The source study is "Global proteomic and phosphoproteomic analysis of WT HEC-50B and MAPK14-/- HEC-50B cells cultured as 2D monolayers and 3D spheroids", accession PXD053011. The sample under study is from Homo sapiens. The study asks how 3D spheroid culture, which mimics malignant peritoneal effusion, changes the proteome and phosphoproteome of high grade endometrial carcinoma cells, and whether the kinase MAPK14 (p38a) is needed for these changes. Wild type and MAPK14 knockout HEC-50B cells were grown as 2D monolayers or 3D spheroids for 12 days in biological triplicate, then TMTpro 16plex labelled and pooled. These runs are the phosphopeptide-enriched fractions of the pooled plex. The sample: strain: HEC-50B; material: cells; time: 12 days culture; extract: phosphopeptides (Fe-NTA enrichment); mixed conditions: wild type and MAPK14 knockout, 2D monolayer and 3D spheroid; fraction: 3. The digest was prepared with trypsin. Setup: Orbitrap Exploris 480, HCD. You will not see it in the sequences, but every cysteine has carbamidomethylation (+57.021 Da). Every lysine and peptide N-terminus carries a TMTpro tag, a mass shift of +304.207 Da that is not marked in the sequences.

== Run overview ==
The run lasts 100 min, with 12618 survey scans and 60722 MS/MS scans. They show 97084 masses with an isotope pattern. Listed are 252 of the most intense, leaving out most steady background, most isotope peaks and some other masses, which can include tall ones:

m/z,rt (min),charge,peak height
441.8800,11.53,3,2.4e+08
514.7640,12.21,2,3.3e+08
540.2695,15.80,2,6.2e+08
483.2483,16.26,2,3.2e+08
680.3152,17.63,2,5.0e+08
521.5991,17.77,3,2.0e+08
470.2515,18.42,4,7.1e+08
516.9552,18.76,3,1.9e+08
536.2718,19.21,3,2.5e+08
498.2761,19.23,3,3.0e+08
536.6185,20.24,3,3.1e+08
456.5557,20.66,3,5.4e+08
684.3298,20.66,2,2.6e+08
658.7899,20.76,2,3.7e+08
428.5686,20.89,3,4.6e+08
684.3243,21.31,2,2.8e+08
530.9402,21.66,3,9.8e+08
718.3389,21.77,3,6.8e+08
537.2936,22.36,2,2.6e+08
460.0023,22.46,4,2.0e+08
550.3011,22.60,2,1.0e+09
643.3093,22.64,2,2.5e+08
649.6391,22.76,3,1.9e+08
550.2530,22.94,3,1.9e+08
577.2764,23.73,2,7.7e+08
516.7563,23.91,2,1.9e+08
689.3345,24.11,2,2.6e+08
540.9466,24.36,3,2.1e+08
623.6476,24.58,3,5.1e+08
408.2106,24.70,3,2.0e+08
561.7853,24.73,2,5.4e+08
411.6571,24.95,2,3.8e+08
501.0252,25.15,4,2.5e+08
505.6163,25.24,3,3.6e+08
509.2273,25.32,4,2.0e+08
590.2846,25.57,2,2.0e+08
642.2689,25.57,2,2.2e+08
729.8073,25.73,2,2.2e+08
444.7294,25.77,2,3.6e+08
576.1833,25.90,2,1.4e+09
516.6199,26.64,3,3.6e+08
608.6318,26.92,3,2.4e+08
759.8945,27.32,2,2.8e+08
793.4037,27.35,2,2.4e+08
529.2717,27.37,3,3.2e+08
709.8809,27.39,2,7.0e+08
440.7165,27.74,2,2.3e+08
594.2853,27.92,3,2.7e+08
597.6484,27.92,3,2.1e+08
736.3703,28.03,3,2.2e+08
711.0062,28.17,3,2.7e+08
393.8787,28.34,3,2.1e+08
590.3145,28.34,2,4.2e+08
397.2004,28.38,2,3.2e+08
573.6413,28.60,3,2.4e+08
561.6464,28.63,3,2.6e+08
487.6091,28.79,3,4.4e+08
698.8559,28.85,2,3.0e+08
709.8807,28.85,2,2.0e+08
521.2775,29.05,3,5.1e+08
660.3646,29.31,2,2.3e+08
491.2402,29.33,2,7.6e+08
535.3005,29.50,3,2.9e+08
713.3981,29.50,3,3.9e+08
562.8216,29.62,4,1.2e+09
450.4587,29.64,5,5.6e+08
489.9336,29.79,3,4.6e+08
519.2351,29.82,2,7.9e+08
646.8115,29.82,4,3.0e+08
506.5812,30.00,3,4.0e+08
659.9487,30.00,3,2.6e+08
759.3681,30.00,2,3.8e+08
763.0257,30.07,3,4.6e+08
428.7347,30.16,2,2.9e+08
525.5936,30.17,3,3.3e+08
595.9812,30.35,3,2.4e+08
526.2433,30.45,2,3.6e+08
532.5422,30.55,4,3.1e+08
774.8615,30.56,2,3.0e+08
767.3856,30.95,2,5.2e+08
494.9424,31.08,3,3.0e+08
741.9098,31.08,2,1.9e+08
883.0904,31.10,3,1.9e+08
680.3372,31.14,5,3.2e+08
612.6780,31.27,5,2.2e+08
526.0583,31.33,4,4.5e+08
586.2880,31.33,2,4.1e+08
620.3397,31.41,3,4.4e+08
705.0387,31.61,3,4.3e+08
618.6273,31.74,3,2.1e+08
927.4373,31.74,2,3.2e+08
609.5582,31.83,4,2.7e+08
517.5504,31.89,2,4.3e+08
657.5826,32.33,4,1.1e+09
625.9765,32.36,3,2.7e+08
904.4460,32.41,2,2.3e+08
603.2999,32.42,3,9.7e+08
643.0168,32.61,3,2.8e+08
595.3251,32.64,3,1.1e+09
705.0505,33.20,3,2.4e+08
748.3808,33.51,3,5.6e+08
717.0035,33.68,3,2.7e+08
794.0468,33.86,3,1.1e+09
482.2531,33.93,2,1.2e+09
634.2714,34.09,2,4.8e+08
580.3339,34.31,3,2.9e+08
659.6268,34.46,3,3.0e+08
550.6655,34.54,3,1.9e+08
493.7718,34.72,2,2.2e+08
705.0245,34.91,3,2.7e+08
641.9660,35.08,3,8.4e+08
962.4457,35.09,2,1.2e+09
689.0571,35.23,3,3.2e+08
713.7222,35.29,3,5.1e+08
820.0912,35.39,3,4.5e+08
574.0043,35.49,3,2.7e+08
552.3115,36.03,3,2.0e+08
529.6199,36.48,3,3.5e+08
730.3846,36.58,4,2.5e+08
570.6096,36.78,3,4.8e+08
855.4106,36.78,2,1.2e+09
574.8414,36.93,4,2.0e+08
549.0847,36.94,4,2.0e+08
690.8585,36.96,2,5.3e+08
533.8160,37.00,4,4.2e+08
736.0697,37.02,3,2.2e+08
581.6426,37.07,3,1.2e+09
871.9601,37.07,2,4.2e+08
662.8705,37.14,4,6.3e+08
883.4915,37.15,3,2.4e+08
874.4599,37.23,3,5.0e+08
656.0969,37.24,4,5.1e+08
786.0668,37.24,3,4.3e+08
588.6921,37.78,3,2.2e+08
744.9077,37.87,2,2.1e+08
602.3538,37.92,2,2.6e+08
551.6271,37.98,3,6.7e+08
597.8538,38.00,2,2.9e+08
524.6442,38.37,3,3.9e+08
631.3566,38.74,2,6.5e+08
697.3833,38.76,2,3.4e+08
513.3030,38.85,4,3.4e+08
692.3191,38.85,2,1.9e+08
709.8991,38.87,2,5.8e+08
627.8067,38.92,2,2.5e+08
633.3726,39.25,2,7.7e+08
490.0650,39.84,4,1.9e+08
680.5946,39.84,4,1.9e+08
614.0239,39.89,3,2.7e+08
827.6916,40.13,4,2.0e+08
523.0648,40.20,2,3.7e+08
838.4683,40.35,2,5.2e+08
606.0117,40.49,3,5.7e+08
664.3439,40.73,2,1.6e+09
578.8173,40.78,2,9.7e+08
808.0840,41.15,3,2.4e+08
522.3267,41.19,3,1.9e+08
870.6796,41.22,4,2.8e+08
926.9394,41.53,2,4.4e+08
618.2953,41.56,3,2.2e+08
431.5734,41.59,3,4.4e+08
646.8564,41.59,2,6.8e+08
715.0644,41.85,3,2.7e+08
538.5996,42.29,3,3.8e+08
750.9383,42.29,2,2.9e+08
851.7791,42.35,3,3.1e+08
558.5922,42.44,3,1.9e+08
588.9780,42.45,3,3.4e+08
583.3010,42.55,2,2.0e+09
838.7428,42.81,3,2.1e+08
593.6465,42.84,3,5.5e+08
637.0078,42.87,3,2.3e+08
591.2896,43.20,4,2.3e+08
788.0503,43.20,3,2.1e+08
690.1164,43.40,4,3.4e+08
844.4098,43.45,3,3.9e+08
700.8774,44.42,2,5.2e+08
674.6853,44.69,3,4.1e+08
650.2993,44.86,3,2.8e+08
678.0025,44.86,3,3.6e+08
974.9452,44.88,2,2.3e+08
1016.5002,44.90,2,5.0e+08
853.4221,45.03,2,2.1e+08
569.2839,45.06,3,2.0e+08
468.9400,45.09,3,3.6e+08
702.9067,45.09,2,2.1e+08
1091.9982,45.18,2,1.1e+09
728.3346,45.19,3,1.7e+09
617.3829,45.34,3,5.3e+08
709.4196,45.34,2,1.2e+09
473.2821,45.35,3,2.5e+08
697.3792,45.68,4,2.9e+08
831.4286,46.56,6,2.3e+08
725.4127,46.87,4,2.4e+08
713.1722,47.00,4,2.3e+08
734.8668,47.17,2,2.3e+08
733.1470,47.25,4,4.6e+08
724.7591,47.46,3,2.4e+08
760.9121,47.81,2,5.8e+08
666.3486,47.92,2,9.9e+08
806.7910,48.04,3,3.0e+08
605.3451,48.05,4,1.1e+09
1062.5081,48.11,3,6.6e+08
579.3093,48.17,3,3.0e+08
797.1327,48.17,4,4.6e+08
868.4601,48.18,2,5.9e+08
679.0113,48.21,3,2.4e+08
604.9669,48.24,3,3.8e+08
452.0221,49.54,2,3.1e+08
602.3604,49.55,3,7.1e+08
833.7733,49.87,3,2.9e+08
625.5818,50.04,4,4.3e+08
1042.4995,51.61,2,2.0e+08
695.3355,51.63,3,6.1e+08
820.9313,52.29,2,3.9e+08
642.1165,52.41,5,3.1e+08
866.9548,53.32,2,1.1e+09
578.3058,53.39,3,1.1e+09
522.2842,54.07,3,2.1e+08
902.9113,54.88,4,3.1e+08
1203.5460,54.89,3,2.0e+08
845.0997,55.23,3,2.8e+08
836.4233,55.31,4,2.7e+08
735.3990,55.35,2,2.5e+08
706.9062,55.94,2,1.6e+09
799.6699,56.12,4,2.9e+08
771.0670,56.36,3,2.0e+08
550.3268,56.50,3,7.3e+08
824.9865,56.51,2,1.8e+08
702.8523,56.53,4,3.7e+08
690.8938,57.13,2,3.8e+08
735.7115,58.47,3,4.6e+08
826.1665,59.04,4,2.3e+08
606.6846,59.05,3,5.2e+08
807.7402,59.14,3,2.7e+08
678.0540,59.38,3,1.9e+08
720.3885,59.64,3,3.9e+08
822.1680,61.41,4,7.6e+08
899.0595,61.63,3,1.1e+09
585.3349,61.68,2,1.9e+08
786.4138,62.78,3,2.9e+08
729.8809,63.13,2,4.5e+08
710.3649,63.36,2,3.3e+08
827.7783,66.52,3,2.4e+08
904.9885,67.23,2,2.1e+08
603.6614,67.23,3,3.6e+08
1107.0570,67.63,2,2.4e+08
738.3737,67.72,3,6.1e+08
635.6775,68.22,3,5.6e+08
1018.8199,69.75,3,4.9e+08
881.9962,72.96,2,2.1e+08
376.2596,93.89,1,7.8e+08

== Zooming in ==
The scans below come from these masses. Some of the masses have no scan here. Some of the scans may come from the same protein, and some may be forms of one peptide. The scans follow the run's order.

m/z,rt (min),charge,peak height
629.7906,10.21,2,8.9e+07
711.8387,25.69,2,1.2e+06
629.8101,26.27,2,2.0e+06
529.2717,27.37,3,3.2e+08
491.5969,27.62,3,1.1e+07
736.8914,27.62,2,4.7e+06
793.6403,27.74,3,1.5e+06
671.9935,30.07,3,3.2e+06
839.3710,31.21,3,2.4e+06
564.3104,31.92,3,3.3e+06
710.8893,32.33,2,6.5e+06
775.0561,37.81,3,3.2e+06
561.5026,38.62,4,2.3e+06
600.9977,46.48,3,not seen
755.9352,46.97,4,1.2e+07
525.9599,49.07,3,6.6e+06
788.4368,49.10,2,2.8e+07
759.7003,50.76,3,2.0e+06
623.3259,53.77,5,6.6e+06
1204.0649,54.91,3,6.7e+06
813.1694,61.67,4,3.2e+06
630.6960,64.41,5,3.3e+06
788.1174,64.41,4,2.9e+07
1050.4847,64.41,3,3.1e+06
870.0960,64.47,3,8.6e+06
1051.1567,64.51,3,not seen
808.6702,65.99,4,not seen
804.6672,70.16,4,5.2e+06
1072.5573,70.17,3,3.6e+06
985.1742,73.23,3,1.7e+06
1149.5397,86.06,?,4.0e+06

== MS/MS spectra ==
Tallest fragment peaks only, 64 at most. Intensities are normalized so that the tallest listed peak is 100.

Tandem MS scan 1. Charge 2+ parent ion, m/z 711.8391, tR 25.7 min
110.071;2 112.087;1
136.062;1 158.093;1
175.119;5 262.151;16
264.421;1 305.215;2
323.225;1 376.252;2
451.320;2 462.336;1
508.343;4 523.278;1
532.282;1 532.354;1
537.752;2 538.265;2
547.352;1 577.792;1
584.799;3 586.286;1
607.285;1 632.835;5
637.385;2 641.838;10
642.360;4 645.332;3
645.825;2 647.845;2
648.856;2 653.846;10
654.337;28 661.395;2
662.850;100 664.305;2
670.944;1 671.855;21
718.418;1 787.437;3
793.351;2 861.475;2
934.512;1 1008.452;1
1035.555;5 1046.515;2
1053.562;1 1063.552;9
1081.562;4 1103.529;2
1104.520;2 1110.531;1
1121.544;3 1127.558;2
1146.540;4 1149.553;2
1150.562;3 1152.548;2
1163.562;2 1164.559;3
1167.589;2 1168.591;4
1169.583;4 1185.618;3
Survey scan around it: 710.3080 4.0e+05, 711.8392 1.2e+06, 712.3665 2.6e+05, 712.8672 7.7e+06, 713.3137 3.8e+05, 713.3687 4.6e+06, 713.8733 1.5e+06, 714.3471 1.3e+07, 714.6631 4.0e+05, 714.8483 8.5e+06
Peptide: AREGS[Phospho]FESR [firm]
From: Isoform 2 of 1-phosphatidylinositol 4,5-bisphosphate phosphodiesterase gamma-1 (PLCG1, P19174-2) (or a close relative)
Interpreted peaks: 175.119 is y1, 262.151 is y2, 538.265 is y4, 376.252 is b1, 532.354 is b2, 661.395 is b3, 718.418 is b4, 158.093 is y1-NH3, 607.285 is y5-H3PO4, 664.305 is y6-H3PO4, 793.351 is y7-H3PO4, 787.437 is b5-H3PO4, 934.512 is b6-H3PO4, 1063.552 is b7-H3PO4, 532.282 is b7-H3PO4++, 662.850 is p-H3PO4++, 112.087 is imm(R-NH3), 305.215 is intact tag

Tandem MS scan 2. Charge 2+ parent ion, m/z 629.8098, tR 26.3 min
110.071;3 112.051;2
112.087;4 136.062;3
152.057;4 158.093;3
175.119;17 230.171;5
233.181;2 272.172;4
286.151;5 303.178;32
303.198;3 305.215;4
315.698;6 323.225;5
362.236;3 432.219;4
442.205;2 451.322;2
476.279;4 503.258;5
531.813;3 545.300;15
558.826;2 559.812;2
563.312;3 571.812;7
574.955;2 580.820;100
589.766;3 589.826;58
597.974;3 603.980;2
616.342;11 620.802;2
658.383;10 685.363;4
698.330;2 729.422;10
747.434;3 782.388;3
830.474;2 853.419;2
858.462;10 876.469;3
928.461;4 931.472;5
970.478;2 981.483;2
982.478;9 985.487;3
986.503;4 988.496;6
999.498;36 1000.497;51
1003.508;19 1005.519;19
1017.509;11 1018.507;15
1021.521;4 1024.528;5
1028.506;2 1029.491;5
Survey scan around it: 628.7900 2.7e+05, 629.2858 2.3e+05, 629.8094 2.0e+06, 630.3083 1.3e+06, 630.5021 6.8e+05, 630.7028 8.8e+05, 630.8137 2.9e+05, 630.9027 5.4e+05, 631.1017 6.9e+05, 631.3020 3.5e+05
Peptide: GNS[Phospho]LAEQR [firm]
From: TOM1-like protein 2 (TOM1L2, Q6ZVM7)
Interpreted peaks: 175.119 is y1, 303.178 is y2, 432.219 is y3, 503.258 is y4, 616.342 is y5, 362.236 is b1, 476.279 is b2, 158.093 is y1-NH3, 286.151 is y2-NH3, 685.363 is y6-H3PO4, 545.300 is b3-H3PO4, 658.383 is b4-H3PO4, 729.422 is b5-H3PO4, 858.462 is b6-H3PO4, 580.820 is p-H3PO4++, 620.802 is p-H2O++, 112.087 is imm(R-NH3), 305.215 is intact tag

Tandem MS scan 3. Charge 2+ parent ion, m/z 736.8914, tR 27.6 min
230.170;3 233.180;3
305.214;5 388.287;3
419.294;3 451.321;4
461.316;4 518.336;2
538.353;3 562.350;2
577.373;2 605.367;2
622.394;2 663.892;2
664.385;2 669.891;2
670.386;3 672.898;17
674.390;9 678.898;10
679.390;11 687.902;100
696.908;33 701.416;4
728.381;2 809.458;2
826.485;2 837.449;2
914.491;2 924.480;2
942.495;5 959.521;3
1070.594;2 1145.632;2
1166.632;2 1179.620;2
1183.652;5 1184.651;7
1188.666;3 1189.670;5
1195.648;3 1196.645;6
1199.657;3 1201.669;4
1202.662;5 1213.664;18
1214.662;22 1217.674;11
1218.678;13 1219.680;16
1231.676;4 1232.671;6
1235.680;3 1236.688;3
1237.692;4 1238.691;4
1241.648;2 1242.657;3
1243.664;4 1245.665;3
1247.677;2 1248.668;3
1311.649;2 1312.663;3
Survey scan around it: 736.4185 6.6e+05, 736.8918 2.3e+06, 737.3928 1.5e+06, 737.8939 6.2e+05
Peptide: RGSS[Phospho]YSK [good]
From: Histone-lysine N-methyltransferase SETD2 (SETD2, Q9BYW2)
Interpreted peaks: 451.321 is y1, 538.353 is y2, 701.416 is y3, 461.316 is b1, 518.336 is b2, 605.367 is b3, 914.491 is y6-H3PO4, 674.390 is b4-H3PO4, 837.449 is b5-H3PO4, 924.480 is b6-H3PO4, 577.373 is a3, 687.902 is p-H3PO4++, 728.381 is p-NH3++, 305.214 is intact tag

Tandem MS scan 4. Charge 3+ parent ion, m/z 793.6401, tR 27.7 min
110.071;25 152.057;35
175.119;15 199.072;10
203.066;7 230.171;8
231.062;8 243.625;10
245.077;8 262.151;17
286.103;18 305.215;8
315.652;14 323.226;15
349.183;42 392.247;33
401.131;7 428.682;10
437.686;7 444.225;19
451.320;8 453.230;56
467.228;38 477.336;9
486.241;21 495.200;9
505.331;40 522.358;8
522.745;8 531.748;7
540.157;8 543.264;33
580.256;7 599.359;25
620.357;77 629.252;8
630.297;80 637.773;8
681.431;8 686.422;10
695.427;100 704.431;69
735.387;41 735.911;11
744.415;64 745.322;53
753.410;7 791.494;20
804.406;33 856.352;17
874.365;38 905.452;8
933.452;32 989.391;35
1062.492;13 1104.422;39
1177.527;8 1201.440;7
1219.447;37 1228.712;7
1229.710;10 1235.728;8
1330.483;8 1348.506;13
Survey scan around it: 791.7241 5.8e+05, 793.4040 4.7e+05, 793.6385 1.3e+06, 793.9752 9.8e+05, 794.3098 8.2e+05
Peptide: SLDDS[Phospho]EEDDDEDSGHSSR [firm]
From: Polycystin-2 (PKD2, Q13563)
Interpreted peaks: 175.119 is y1, 262.151 is y2, 349.183 is y3, 486.241 is y4, 243.625 is y4++, 543.264 is y5, 630.297 is y6, 315.652 is y6++, 745.322 is y7, 874.365 is y8, 437.686 is y8++, 989.391 is y9, 495.200 is y9++, 1104.422 is y10, 1219.447 is y11, 392.247 is b1, 505.331 is b2, 620.357 is b3, 735.387 is b4, 856.352 is y8-H2O, 428.682 is y8-H2O++, 1201.440 is y11-H2O, 1330.483 is y12-H2O, 804.406 is b5-H3PO4, 933.452 is b6-H3PO4, 1062.492 is b7-H3PO4, 1177.527 is b8-H3PO4, 477.336 is a2, 203.066 is int. DS, 231.062 is int. DD, 245.077 is int. ED, 110.071 is imm(H), 305.215 is intact tag

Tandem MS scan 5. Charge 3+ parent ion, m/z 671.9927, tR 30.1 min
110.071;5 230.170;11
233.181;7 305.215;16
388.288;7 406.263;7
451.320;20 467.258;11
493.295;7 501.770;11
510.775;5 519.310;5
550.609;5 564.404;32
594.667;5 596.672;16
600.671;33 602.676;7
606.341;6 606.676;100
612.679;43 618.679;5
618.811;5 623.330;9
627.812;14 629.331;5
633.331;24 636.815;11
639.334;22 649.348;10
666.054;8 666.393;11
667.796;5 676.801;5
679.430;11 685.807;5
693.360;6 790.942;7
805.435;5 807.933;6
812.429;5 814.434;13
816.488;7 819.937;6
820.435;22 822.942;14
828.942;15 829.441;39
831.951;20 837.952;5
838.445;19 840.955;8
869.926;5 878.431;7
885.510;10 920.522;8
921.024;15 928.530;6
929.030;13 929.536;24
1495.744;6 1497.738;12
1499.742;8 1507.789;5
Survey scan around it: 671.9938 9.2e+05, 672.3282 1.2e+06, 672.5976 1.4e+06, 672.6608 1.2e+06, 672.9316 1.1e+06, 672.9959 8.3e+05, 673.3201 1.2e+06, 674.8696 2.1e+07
Peptide: TSSS[Phospho]QRS[Phospho]HDLK [tentative]; else TSS[Phospho]SQRS[Phospho]HDLK [speculative]
Localization is not certain.
From: Histone-lysine N-methyltransferase SETD2 (SETD2, Q9BYW2)
Interpreted peaks for the leading candidate: 451.320 is y1, 564.404 is y2, 679.430 is y3, 816.488 is y4, 406.263 is b1, 493.295 is b2, 885.510 is y5-H3PO4, 649.348 is b4-H3PO4, 467.258 is b6-H3PO4++, 676.801 is b9-H3PO4++, 639.334 is p-H3PO4+++, 110.071 is imm(H), 305.215 is intact tag

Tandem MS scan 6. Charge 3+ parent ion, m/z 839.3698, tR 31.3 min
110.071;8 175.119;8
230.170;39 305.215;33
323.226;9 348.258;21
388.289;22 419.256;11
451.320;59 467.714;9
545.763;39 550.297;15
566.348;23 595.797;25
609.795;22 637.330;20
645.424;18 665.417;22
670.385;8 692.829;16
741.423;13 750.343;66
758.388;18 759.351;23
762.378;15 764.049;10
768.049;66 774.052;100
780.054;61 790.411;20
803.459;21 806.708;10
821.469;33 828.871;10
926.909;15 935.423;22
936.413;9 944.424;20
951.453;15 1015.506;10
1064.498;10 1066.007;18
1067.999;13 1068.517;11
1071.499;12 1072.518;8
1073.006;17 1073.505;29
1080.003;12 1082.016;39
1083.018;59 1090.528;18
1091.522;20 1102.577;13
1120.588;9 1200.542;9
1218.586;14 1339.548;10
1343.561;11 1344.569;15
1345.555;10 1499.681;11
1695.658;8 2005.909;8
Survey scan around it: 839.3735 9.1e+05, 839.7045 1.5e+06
Peptide: NMSHCRQPS[Phospho]DSS[Phospho]VDK [fair]; else NMSHCRQPS[Phospho]DS[Phospho]SVDK [speculative]
Localization is not certain.
From: Huntingtin (HTT, P42858)
Interpreted peaks for the leading candidate: 451.320 is y1, 566.348 is y2, 665.417 is y3, 419.256 is b1, 550.297 is b2, 637.330 is b3, 467.714 is b5++, 1090.528 is b6, 545.763 is b6++, 1218.586 is b7, 609.795 is b7++, 821.469 is y5-H3PO4, 1200.542 is y8-H3PO4, 1072.518 is b6-H2O, 1073.505 is b6-NH3, 692.829 is b9-H3PO4++, 1499.681 is b10-H3PO4, 750.343 is b10-H3PO4++, 926.909 is b13-H3PO4++, 806.708 is p-H3PO4+++, 110.071 is imm(H), 305.215 is intact tag

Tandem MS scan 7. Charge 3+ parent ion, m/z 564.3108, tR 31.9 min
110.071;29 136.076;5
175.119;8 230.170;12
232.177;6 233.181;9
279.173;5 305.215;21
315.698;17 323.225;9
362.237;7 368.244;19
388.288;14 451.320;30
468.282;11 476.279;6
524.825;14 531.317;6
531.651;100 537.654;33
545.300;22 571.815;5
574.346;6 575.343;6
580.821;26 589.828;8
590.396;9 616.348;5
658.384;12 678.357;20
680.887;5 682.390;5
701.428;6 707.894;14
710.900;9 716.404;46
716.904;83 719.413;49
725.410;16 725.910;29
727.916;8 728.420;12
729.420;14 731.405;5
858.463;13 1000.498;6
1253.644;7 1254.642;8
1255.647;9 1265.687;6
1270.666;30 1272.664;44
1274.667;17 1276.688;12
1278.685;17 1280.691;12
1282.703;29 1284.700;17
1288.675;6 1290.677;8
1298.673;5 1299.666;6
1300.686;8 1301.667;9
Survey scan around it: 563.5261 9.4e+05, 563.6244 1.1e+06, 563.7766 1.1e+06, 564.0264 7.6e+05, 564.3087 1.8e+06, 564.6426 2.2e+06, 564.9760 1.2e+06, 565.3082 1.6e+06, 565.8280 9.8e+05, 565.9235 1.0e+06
Peptide: GNS[Phospho]LAEQRK [firm]
From: TOM1-like protein 2 (TOM1L2, Q6ZVM7)
Interpreted peaks: 451.320 is y1, 368.244 is y3++, 468.282 is y5++, 524.825 is y6++, 362.237 is b1, 476.279 is b2, 590.396 is y2-NH3, 545.300 is b3-H3PO4, 658.384 is b4-H3PO4, 729.420 is b5-H3PO4, 858.463 is b6-H3PO4, 571.815 is b8-H3PO4++, 531.651 is p-H3PO4+++, 305.215 is intact tag

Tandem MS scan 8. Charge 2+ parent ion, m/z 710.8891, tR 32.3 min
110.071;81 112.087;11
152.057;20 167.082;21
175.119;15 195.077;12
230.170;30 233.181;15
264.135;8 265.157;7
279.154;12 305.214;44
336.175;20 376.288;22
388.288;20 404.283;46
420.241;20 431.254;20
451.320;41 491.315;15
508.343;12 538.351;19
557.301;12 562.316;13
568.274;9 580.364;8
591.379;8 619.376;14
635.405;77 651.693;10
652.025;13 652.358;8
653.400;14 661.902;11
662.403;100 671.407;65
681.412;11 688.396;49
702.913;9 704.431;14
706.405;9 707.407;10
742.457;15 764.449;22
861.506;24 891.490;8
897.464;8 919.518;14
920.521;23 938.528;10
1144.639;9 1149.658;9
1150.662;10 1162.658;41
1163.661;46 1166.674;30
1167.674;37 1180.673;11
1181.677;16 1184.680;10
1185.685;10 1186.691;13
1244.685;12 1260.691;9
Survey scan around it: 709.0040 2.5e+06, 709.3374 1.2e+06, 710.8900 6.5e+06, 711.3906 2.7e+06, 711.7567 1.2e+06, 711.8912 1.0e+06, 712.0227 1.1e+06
Peptide: VSQS[Phospho]PSK [good]
From: Syntaxin-18 (STX18, Q9P2W9)
Interpreted peaks: 451.320 is y1, 538.351 is y2, 635.405 is y3, 404.283 is b1, 491.315 is b2, 619.376 is b3, 704.431 is y4-H3PO4, 919.518 is y6-H3PO4, 688.396 is b4-H3PO4, 376.288 is a1, 591.379 is a3, 661.902 is p-H3PO4++, 305.214 is intact tag

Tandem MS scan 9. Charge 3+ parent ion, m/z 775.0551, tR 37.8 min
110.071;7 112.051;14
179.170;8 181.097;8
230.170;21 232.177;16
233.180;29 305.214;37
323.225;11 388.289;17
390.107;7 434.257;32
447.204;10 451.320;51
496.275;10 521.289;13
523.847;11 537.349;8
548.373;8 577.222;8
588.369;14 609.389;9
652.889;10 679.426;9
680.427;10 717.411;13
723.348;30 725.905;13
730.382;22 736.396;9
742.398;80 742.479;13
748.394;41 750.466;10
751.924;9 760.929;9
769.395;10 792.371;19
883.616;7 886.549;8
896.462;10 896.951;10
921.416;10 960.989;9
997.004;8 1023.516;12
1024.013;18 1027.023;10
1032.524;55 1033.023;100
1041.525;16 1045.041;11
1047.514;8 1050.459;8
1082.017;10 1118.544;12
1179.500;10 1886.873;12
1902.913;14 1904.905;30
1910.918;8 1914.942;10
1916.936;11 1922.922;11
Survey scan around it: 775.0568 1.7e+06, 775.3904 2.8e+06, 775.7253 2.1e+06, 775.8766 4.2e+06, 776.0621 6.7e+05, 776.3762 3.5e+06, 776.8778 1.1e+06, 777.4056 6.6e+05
Peptide: ESSDS[Phospho]EEEYKK [firm]
From: Histone-lysine N-methyltransferase SETD2 (SETD2, Q9BYW2)
Interpreted peaks: 451.320 is y1, 883.616 is y2, 523.847 is y3++, 588.369 is y4++, 652.889 is y5++, 717.411 is y6++, 434.257 is b1, 521.289 is b2, 723.348 is b4, 751.924 is y7-H3PO4++, 896.462 is y10-H3PO4++, 792.371 is b5-H3PO4, 921.416 is b6-H3PO4, 1050.459 is b7-H3PO4, 1179.500 is b8-H3PO4, 742.398 is p-H3PO4+++, 305.214 is intact tag

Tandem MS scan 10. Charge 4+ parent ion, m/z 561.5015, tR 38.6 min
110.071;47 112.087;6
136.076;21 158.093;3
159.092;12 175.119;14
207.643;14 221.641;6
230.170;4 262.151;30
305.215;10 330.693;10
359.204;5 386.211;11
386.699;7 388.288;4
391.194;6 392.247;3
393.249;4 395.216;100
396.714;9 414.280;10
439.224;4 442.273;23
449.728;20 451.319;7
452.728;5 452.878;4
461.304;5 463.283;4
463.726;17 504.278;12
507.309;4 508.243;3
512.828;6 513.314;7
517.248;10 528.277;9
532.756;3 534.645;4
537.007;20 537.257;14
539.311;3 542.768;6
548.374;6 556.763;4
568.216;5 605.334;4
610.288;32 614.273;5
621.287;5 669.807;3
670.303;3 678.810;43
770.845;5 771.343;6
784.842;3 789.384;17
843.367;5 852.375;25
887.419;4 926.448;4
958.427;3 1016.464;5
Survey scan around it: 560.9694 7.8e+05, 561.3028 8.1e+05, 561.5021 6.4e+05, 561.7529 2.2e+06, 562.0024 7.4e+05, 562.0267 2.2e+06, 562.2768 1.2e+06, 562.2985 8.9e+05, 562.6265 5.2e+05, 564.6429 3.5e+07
Peptide: HYS[Phospho]DHWEDERLESR [firm]
From: Histone-lysine N-methyltransferase SETD2 (SETD2, Q9BYW2)
Interpreted peaks: 175.119 is y1, 262.151 is y2, 391.194 is y3, 504.278 is y4, 330.693 is y5++, 395.216 is y6++, 452.728 is y7++, 517.248 is y8++, 610.288 is y9++, 452.878 is y10+++, 442.273 is b1, 221.641 is b1++, 605.334 is b2, 158.093 is y1-NH3, 386.211 is y6-H2O++, 386.699 is y6-NH3++, 887.419 is y7-NH3, 1016.464 is y8-NH3, 508.243 is y8-H2O++, 669.807 is y10-H2O++, 670.303 is y10-NH3++, 770.845 is y12-H3PO4++, 852.375 is y13-H3PO4++, 789.384 is b4-H3PO4, 926.448 is b5-H3PO4, 463.726 is b5-H3PO4++, 556.763 is b6-H3PO4++, 621.287 is b7-H3PO4++, 414.280 is a1, 537.007 is p-H3PO4++++, 528.277 is int. ERLE, 568.216 is int. DHWE, 110.071 is imm(H), 112.087 is imm(R-NH3), 136.076 is imm(Y), 159.092 is imm(W), 305.215 is intact tag, 537.257 is p-H3PO4++++ isotope, 771.343 is y12-H3PO4++ isotope

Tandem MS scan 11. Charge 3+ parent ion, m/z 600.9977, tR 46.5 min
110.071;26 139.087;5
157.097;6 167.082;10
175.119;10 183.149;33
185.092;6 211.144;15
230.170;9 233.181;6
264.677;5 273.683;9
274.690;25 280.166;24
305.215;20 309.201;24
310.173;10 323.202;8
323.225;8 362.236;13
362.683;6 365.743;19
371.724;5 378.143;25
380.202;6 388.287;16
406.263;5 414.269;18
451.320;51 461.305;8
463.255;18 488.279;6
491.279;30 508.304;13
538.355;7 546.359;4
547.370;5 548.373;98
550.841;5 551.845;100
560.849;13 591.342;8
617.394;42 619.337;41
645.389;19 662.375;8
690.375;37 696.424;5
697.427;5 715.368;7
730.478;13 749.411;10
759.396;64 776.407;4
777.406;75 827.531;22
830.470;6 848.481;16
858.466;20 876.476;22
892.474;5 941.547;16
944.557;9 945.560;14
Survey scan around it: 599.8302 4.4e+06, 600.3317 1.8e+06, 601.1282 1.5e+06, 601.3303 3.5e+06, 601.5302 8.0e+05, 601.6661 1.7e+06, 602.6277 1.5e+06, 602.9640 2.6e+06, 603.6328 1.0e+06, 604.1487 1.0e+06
Peptide: GEQASVPLS[Phospho]PK [firm]
From: Huntingtin (HTT, P42858)
Interpreted peaks: 451.320 is y1, 548.373 is y2, 274.690 is y2++, 715.368 is y3, 463.255 is y5++, 362.236 is b1, 491.279 is b2, 619.337 is b3, 690.375 is b4, 777.406 is b5, 876.476 is b6, 617.394 is y3-H3PO4, 309.201 is y3-H3PO4++, 730.478 is y4-H3PO4, 365.743 is y4-H3PO4++, 827.531 is y5-H3PO4, 414.269 is y5-H3PO4++, 759.396 is b5-H2O, 858.466 is b6-H2O, 591.342 is a3, 662.375 is a4, 749.411 is a5, 848.481 is a6, 183.149 is int. PL-CO, 211.144 is int. PL, 378.143 is int. PLS[Phospho], 305.215 is intact tag

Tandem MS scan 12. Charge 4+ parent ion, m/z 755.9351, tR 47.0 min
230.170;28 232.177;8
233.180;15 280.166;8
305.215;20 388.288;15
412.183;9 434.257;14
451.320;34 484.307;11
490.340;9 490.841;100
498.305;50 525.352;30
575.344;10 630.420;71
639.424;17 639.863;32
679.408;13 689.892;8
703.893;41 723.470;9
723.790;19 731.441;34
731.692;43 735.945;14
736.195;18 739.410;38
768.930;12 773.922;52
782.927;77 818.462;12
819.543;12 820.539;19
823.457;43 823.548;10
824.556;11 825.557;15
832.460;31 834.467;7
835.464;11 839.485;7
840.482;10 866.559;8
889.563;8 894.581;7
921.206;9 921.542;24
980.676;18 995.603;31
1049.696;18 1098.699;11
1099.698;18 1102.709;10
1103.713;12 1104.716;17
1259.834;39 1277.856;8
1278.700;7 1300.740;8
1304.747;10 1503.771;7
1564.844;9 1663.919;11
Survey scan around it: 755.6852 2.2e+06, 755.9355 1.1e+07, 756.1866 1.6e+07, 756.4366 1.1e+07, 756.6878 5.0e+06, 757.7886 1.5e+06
Peptide: EKEPGEQASVPLS[Phospho]PKK [firm]
From: Huntingtin (HTT, P42858)
Interpreted peaks: 451.320 is y1, 980.676 is y3, 490.841 is y3++, 679.408 is y6++, 434.257 is b1, 866.559 is b2, 995.603 is b3, 498.305 is b3++, 575.344 is b5++, 639.863 is b6++, 703.893 is b7++, 739.410 is b8++, 1564.844 is b9, 782.927 is b9++, 1663.919 is b10, 832.460 is b10++, 1049.696 is y4-H3PO4, 525.352 is y4-H3PO4++, 1259.834 is y6-H3PO4, 630.420 is y6-H3PO4++, 723.470 is y8-H3PO4++, 773.922 is b9-H2O++, 823.457 is b10-H2O++, 731.441 is p-H3PO4++++, 412.183 is int. PGEQ, 305.215 is intact tag, 731.692 is p-H3PO4++++ isotope

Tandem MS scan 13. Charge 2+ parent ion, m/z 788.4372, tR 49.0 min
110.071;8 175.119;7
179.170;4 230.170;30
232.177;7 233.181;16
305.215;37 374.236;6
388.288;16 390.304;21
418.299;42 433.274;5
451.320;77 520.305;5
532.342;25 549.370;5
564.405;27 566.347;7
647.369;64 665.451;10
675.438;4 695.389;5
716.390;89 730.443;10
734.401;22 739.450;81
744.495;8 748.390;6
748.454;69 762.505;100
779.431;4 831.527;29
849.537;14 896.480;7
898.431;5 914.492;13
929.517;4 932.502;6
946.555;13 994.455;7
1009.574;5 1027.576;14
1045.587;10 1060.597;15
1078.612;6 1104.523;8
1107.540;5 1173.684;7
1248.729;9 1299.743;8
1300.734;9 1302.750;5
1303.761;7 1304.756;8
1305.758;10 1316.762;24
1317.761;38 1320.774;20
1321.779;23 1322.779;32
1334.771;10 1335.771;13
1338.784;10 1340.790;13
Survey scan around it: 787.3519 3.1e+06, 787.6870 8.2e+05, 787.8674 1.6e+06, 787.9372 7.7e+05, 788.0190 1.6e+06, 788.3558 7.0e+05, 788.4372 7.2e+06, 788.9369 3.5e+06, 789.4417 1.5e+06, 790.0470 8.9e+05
Peptide: LNDS[Phospho]PTLK [firm]
From: Histone-lysine N-methyltransferase SETD2 (SETD2, Q9BYW2)
Interpreted peaks: 451.320 is y1, 564.405 is y2, 665.451 is y3, 762.505 is y4, 418.299 is b1, 532.342 is b2, 647.369 is b3, 744.495 is y4-H2O, 831.527 is y5-H3PO4, 946.555 is y6-H3PO4, 1060.597 is y7-H3PO4, 716.390 is b4-H3PO4, 914.492 is b6-H3PO4, 994.455 is b6-H2O, 1027.576 is b7-H3PO4, 1107.540 is b7-H2O, 390.304 is a1, 739.450 is p-H3PO4++, 779.431 is p-H2O++, 305.215 is intact tag

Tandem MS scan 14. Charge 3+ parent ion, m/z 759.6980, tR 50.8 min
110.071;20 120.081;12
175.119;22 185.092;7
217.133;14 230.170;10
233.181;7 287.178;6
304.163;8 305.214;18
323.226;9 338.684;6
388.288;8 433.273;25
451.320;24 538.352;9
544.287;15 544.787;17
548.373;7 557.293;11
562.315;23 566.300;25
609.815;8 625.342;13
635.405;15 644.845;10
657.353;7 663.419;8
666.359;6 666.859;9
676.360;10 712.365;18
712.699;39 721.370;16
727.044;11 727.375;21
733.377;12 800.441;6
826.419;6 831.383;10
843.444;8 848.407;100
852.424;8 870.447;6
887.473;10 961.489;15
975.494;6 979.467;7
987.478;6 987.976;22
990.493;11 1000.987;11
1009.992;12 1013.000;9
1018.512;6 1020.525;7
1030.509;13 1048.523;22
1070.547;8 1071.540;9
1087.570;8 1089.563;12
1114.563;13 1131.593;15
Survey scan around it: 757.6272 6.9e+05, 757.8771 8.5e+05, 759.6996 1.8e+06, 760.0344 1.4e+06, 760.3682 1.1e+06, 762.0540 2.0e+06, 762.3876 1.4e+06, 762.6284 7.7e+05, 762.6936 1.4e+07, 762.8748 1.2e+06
Peptide: QENGDLSPFSGTS[Phospho]LRER [fair]; else QENGDLSPFSGT[Phospho]SLRER [speculative]; else QENGDLSPFS[Phospho]GTSLRER [speculative]
Localization is not certain.
From: Isoform 2 of 1-phosphatidylinositol 4,5-bisphosphate phosphodiesterase gamma-1 (PLCG1, P19174-2)
Interpreted peaks for the leading candidate: 175.119 is y1, 304.163 is y2, 287.178 is y4++, 433.273 is b1, 562.315 is b2, 676.360 is b3, 733.377 is b4, 848.407 is b5, 961.489 is b6, 1048.523 is b7, 987.478 is b15++, 800.441 is y7-H3PO4, 887.473 is y8-H3PO4, 1131.593 is y10-H3PO4, 566.300 is y10-H3PO4++, 609.815 is y11-H3PO4++, 666.359 is y12-H3PO4++, 831.383 is b5-NH3, 1030.509 is b7-H2O, 1020.525 is a7, 727.044 is p-H3PO4+++, 185.092 is int. SP, 120.081 is imm(F), 305.214 is intact tag, 666.859 is y12-H3PO4++ isotope, 727.375 is p-H3PO4+++ isotope

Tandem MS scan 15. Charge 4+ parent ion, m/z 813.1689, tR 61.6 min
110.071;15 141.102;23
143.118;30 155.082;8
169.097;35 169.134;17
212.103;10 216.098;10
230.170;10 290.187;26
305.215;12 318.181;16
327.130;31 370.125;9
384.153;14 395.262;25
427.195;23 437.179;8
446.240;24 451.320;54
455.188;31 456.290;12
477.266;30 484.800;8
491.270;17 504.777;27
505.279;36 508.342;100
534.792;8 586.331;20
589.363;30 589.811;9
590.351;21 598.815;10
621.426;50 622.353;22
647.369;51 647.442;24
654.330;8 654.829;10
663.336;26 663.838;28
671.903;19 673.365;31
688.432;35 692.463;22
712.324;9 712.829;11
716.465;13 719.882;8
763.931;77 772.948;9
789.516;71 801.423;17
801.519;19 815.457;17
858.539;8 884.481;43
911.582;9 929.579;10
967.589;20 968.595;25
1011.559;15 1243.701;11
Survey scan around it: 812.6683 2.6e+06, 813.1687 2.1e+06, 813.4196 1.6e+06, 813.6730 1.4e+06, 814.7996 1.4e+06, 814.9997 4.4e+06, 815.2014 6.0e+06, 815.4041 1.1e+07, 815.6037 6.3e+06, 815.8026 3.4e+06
Peptide: GDLGPAS[Phospho]PSQELGSQPVPGGDGAPALGK selected as M+2 [good]
From: Taperin (TPRN, Q4KMQ1)
Interpreted peaks: 451.320 is y1, 508.342 is y2, 621.426 is y3, 692.463 is y4, 789.516 is y5, 395.262 is y5++, 1243.701 is y11, 622.353 is y11++, 477.266 is b2, 590.351 is b3, 647.369 is b4, 815.457 is b6, 884.481 is b7-H3PO4, 212.103 is int. PGG, 327.130 is int. PGGD, 384.153 is int. PGGDG, 455.188 is int. PGGDGA, 305.215 is intact tag

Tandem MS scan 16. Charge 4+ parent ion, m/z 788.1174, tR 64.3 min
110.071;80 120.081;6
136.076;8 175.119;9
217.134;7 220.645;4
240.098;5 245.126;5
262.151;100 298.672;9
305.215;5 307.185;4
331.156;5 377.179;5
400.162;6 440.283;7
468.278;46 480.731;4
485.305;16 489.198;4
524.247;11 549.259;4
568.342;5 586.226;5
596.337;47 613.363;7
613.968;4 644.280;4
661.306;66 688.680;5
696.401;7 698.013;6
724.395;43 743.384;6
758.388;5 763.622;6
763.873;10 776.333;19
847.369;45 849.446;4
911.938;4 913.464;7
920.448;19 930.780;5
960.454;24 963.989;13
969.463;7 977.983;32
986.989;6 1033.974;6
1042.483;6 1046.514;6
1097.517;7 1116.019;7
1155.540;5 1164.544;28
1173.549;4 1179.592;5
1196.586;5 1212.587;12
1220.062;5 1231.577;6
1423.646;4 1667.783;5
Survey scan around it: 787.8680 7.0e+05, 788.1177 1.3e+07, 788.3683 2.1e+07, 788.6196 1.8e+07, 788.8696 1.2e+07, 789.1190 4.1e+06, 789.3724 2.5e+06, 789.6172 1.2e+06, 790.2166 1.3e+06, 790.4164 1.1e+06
Peptide: YQQPFEDFRIS[Phospho]QEHLADHFDSR [firm]
From: Isoform 2 of 1-phosphatidylinositol 4,5-bisphosphate phosphodiesterase gamma-1 (PLCG1, P19174-2) (or a close relative)
Interpreted peaks: 175.119 is y1, 262.151 is y2, 377.179 is y3, 524.247 is y4, 661.306 is y5, 331.156 is y5++, 776.333 is y6, 847.369 is y7, 960.454 is y8, 480.731 is y8++, 1097.517 is y9, 549.259 is y9++, 468.278 is b1, 596.337 is b2, 724.395 is b3, 1212.587 is b7, 758.388 is b9++, 245.126 is y2-NH3, 644.280 is y5-NH3, 1423.646 is y12-H3PO4, 920.448 is y15-H3PO4++, 1042.483 is y17-H3PO4++, 1116.019 is y18-H3PO4++, 1164.544 is y19-H3PO4++, 913.464 is b12-H3PO4++, 977.983 is b13-H3PO4++, 1046.514 is b14-H3PO4++, 440.283 is a1, 568.342 is a2, 696.401 is a3, 763.622 is p-H3PO4++++, 400.162 is int. DHF, 489.198 is int. PFED, 110.071 is imm(H), 120.081 is imm(F), 136.076 is imm(Y), 305.215 is intact tag, 763.873 is p-H3PO4++++ isotope

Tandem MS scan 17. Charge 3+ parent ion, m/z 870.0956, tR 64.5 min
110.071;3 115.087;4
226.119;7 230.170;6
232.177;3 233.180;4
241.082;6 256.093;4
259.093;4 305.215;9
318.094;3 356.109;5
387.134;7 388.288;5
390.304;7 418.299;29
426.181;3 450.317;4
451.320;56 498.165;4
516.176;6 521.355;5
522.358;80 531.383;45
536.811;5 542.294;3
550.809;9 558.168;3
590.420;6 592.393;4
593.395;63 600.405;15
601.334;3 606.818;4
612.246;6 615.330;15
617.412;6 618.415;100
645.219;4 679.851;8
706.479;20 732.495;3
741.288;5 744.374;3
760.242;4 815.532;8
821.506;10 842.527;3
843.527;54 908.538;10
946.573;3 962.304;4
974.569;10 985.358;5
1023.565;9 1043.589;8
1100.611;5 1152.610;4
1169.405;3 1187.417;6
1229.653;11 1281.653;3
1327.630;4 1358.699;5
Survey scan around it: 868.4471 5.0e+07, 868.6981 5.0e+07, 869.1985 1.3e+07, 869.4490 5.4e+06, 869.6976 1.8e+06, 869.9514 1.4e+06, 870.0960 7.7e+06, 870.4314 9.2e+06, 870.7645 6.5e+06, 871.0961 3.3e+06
Peptide: LLSPQMS[Phospho]GEEEDSDLAAK [firm]
From: Huntingtin (HTT, P42858)
Interpreted peaks: 451.320 is y1, 522.358 is y2, 593.395 is y3, 706.479 is y4, 821.506 is y5, 908.538 is y6, 1023.565 is y7, 1152.610 is y8, 1281.653 is y9, 418.299 is b1, 531.383 is b2, 618.415 is b3, 843.527 is b5, 974.569 is b6, 1327.630 is b9, 600.405 is b3-H2O, 1043.589 is b7-H3PO4, 1100.611 is b8-H3PO4, 1229.653 is b9-H3PO4, 1358.699 is b10-H3PO4, 390.304 is a1, 590.420 is a3, 815.532 is a5, 946.573 is a6, 226.119 is int. PQ, 241.082 is int. EE-H2O, 259.093 is int. EE, 318.094 is int. DSD, 305.215 is intact tag

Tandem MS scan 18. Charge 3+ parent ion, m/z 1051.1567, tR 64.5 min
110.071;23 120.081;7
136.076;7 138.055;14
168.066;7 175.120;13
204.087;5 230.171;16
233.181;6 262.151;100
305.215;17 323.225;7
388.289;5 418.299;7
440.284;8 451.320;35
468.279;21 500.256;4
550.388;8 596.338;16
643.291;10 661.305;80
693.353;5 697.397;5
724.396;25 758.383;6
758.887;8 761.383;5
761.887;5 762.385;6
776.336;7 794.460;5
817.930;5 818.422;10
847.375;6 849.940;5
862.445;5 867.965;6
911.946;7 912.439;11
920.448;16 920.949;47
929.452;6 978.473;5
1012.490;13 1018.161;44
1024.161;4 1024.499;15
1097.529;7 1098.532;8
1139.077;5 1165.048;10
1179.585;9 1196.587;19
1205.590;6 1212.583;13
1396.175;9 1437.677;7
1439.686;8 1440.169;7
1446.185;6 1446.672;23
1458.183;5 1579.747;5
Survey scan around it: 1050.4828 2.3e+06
Peptide: YQQPFEDFRIS[Phospho]QEHLADHFDSR selected as M+2 [fair]; else YQQPFEDFRIS[Phospho]Q[Deamidated]EHLADHFDSR selected as M+1 [speculative]
The 1 Da shift has two readings: isotope or deamidation.
From: Isoform 2 of 1-phosphatidylinositol 4,5-bisphosphate phosphodiesterase gamma-1 (PLCG1, P19174-2) (or a close relative)
Interpreted peaks for the leading candidate: 175.120 is y1, 262.151 is y2, 661.305 is y5, 776.336 is y6, 847.375 is y7, 468.279 is b1, 596.338 is b2, 724.396 is b3, 1212.583 is b7, 758.383 is b9++, 643.291 is y5-H2O, 920.448 is y15-H3PO4++, 440.284 is a1, 110.071 is imm(H), 120.081 is imm(F), 136.076 is imm(Y), 305.215 is intact tag, 758.887 is b9++ isotope, 920.949 is y15-H3PO4++ isotope

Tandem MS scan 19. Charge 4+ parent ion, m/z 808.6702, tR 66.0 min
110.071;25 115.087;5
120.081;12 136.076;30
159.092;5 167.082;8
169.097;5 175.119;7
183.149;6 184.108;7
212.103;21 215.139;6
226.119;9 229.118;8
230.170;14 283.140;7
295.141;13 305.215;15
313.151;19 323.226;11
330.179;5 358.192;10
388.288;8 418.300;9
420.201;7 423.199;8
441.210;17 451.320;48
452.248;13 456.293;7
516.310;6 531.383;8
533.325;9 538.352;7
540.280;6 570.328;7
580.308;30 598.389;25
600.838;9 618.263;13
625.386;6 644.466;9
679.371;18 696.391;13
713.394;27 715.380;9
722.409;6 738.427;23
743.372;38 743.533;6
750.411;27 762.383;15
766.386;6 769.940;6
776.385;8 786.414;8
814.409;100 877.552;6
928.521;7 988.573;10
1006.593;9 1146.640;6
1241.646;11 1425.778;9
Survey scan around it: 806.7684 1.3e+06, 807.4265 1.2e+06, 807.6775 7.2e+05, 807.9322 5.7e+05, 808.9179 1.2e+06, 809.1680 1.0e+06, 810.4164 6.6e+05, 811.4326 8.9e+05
Peptide: M[Oxidation]QYAPNTQVEILPQGHES[Phospho]PIFK [firm]
From: Macrophage-capping protein (CAPG, P40121)
Interpreted peaks: 451.320 is y1, 598.389 is y2, 762.383 is y10++, 452.248 is b1, 580.308 is b2, 743.372 is b3, 814.409 is b4, 877.552 is y5-H3PO4, 1006.593 is y6-H3PO4, 600.838 is y8-H3PO4++, 1425.778 is y10-H3PO4, 713.394 is y10-H3PO4++, 769.940 is y11-H3PO4++, 516.310 is b2-CH4SO, 679.371 is b3-CH4SO, 750.411 is b4-CH4SO, 715.380 is a3, 786.414 is a4, 169.097 is int. AP, 184.108 is int. PN-CO, 212.103 is int. PN, 226.119 is int. PQ, 229.118 is int. VE, 283.140 is int. APN, 295.141 is int. PNT-H2O, 313.151 is int. PNT, 420.201 is int. PQGH, 441.210 is int. PNTQ, 540.280 is int. PNTQV, 110.071 is imm(H), 120.081 is imm(F), 136.076 is imm(Y), 305.215 is intact tag

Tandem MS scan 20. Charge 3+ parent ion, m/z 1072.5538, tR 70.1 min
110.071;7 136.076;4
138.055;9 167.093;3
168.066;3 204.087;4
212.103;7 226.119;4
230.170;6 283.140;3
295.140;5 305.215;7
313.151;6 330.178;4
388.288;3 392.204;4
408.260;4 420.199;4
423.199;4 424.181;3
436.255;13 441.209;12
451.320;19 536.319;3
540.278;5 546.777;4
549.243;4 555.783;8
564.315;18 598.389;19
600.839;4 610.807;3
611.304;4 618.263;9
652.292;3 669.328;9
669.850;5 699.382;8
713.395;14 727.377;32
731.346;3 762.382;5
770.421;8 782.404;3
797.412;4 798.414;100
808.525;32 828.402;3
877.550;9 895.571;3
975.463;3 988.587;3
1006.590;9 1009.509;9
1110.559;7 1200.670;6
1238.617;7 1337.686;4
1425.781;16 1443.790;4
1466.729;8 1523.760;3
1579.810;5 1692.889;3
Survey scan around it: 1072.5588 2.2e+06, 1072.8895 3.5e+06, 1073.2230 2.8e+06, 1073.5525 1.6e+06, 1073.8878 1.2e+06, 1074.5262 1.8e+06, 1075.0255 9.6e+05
Compared with scan 19, this peptide measures about 16.01 Da lighter. The peaks in common include that scan's y1, y2 and y10++. Shifted by that mass: that scan's b4 to 798.414.
Peptide: MQYAPNTQVEILPQGHES[Phospho]PIFK [firm]
From: Macrophage-capping protein (CAPG, P40121)
Interpreted peaks: 451.320 is y1, 598.389 is y2, 808.525 is y4, 1523.760 is y10, 762.382 is y10++, 436.255 is b1, 564.315 is b2, 727.377 is b3, 798.414 is b4, 1009.509 is b6, 1110.559 is b7, 1238.617 is b8, 1337.686 is b9, 1466.729 is b10, 1579.810 is b11, 1692.889 is b12, 877.550 is y5-H3PO4, 1006.590 is y6-H3PO4, 1200.670 is y8-H3PO4, 600.839 is y8-H3PO4++, 1425.781 is y10-H3PO4, 713.395 is y10-H3PO4++, 408.260 is a1, 536.319 is a2, 699.382 is a3, 770.421 is a4, 212.103 is int. PN, 226.119 is int. PQ, 283.140 is int. APN, 295.140 is int. PNT-H2O, 313.151 is int. PNT, 420.199 is int. PQGH, 441.209 is int. PNTQ, 540.278 is int. PNTQV, 549.243 is int. PQGHE, 110.071 is imm(H), 136.076 is imm(Y), 305.215 is intact tag

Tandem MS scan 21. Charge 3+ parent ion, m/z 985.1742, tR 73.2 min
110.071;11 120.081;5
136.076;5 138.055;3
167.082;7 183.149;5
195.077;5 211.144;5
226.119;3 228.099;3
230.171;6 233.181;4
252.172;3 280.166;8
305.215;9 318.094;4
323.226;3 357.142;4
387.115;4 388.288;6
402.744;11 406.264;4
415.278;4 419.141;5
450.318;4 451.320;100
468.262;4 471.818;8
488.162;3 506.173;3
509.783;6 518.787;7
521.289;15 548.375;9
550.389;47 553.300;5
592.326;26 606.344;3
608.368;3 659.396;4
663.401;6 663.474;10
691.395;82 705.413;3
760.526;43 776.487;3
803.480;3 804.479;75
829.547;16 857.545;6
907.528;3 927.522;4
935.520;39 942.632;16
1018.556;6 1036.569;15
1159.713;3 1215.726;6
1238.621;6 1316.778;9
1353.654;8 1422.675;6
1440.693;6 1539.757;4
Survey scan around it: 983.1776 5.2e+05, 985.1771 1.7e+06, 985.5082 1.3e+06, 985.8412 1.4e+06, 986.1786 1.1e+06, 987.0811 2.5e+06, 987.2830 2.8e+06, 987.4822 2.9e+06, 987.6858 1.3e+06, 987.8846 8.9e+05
Peptide: TDAVLMTSDDSVTGSELS[Phospho]PLVK [firm]
From: Histone-lysine N-methyltransferase SETD2 (SETD2, Q9BYW2)
Interpreted peaks: 451.320 is y1, 550.389 is y2, 663.474 is y3, 760.526 is y4, 927.522 is y5, 406.264 is b1, 521.289 is b2, 592.326 is b3, 691.395 is b4, 804.479 is b5, 935.520 is b6, 1036.569 is b7, 1238.621 is b9, 1353.654 is b10, 1440.693 is b11, 1539.757 is b12, 829.547 is y5-H3PO4, 415.278 is y5-H3PO4++, 942.632 is y6-H3PO4, 471.818 is y6-H3PO4++, 1215.726 is y9-H3PO4, 608.368 is y9-H3PO4++, 1316.778 is y10-H3PO4, 1018.556 is b7-H2O, 1422.675 is b11-H2O, 663.401 is a4, 776.487 is a5, 907.528 is a6, 183.149 is int. PL-CO, 211.144 is int. PL, 318.094 is int. SDD, 419.141 is int. TSDD, 305.215 is intact tag

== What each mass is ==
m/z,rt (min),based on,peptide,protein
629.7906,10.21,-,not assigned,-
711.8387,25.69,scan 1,AREGS[Phospho]FESR,PLCG1 (or a close relative)
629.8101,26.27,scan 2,GNS[Phospho]LAEQR,TOM1L2
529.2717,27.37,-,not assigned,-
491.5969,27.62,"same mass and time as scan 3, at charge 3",RGSS[Phospho]YSK,SETD2
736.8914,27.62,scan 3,RGSS[Phospho]YSK,SETD2
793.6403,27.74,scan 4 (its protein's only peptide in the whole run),SLDDS[Phospho]EEDDDEDSGHSSR,PKD2 (rests on one peptide)
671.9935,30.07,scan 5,TSSS[Phospho]QRS[Phospho]HDLK (site uncertain),SETD2
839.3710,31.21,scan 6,NMSHCRQPS[Phospho]DSS[Phospho]VDK (site uncertain),HTT
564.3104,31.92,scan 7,GNS[Phospho]LAEQRK,TOM1L2
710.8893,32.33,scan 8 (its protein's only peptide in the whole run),VSQS[Phospho]PSK,STX18 (rests on one peptide)
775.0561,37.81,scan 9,ESSDS[Phospho]EEEYKK,SETD2
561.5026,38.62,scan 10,HYS[Phospho]DHWEDERLESR,SETD2
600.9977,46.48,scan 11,GEQASVPLS[Phospho]PK,HTT
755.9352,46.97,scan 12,EKEPGEQASVPLS[Phospho]PKK,HTT
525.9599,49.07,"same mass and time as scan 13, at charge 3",LNDS[Phospho]PTLK,SETD2
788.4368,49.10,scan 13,LNDS[Phospho]PTLK,SETD2
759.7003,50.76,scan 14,QENGDLSPFSGTS[Phospho]LRER (site uncertain),PLCG1
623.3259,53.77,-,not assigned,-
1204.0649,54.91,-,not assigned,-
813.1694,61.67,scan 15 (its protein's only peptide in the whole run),GDLGPAS[Phospho]PSQELGSQPVPGGDGAPALGK selected as M+2,TPRN (rests on one peptide)
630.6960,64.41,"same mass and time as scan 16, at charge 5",YQQPFEDFRIS[Phospho]QEHLADHFDSR,PLCG1 (or a close relative)
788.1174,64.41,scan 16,YQQPFEDFRIS[Phospho]QEHLADHFDSR,PLCG1 (or a close relative)
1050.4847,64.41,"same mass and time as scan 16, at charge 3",YQQPFEDFRIS[Phospho]QEHLADHFDSR,PLCG1 (or a close relative)
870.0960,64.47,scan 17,LLSPQMS[Phospho]GEEEDSDLAAK,HTT
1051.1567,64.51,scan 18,YQQPFEDFRIS[Phospho]QEHLADHFDSR selected as M+2 (uncertain),PLCG1 (or a close relative)
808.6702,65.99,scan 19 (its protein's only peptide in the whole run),M[Oxidation]QYAPNTQVEILPQGHES[Phospho]PIFK,CAPG (rests on one peptide)
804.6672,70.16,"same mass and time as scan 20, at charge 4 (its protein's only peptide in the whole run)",MQYAPNTQVEILPQGHES[Phospho]PIFK,CAPG (rests on one peptide)
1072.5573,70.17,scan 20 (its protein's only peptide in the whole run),MQYAPNTQVEILPQGHES[Phospho]PIFK,CAPG (rests on one peptide)
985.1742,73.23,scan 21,TDAVLMTSDDSVTGSELS[Phospho]PLVK,SETD2
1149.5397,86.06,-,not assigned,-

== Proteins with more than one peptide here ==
- Scans 1, 14, 16 and 18: 3 peptides of Isoform 2 of 1-phosphatidylinositol 4,5-bisphosphate phosphodiesterase gamma-1 (PLCG1, P19174-2). These scans cover residues 1216-1232 and 1245-1275 of its 1291 residues. 2 of the peptides could also come from a close relative.
- Scans 2 and 7: 2 peptides of TOM1-like protein 2 (TOM1L2, Q6ZVM7). These scans cover residues 392-400 of its 507 residues.
- Scans 3, 5, 9, 10, 13 and 21: 6 peptides of Histone-lysine N-methyltransferase SETD2 (SETD2, Q9BYW2). These scans cover residues 330-340, 457-467, 541-547, 621-628, 691-712 and 1096-1109 of its 2564 residues.
- Scans 6, 11, 12 and 17: 4 peptides of Huntingtin (HTT, P42858). These scans cover residues 632-646, 1187-1202 and 1868-1885 of its 3142 residues.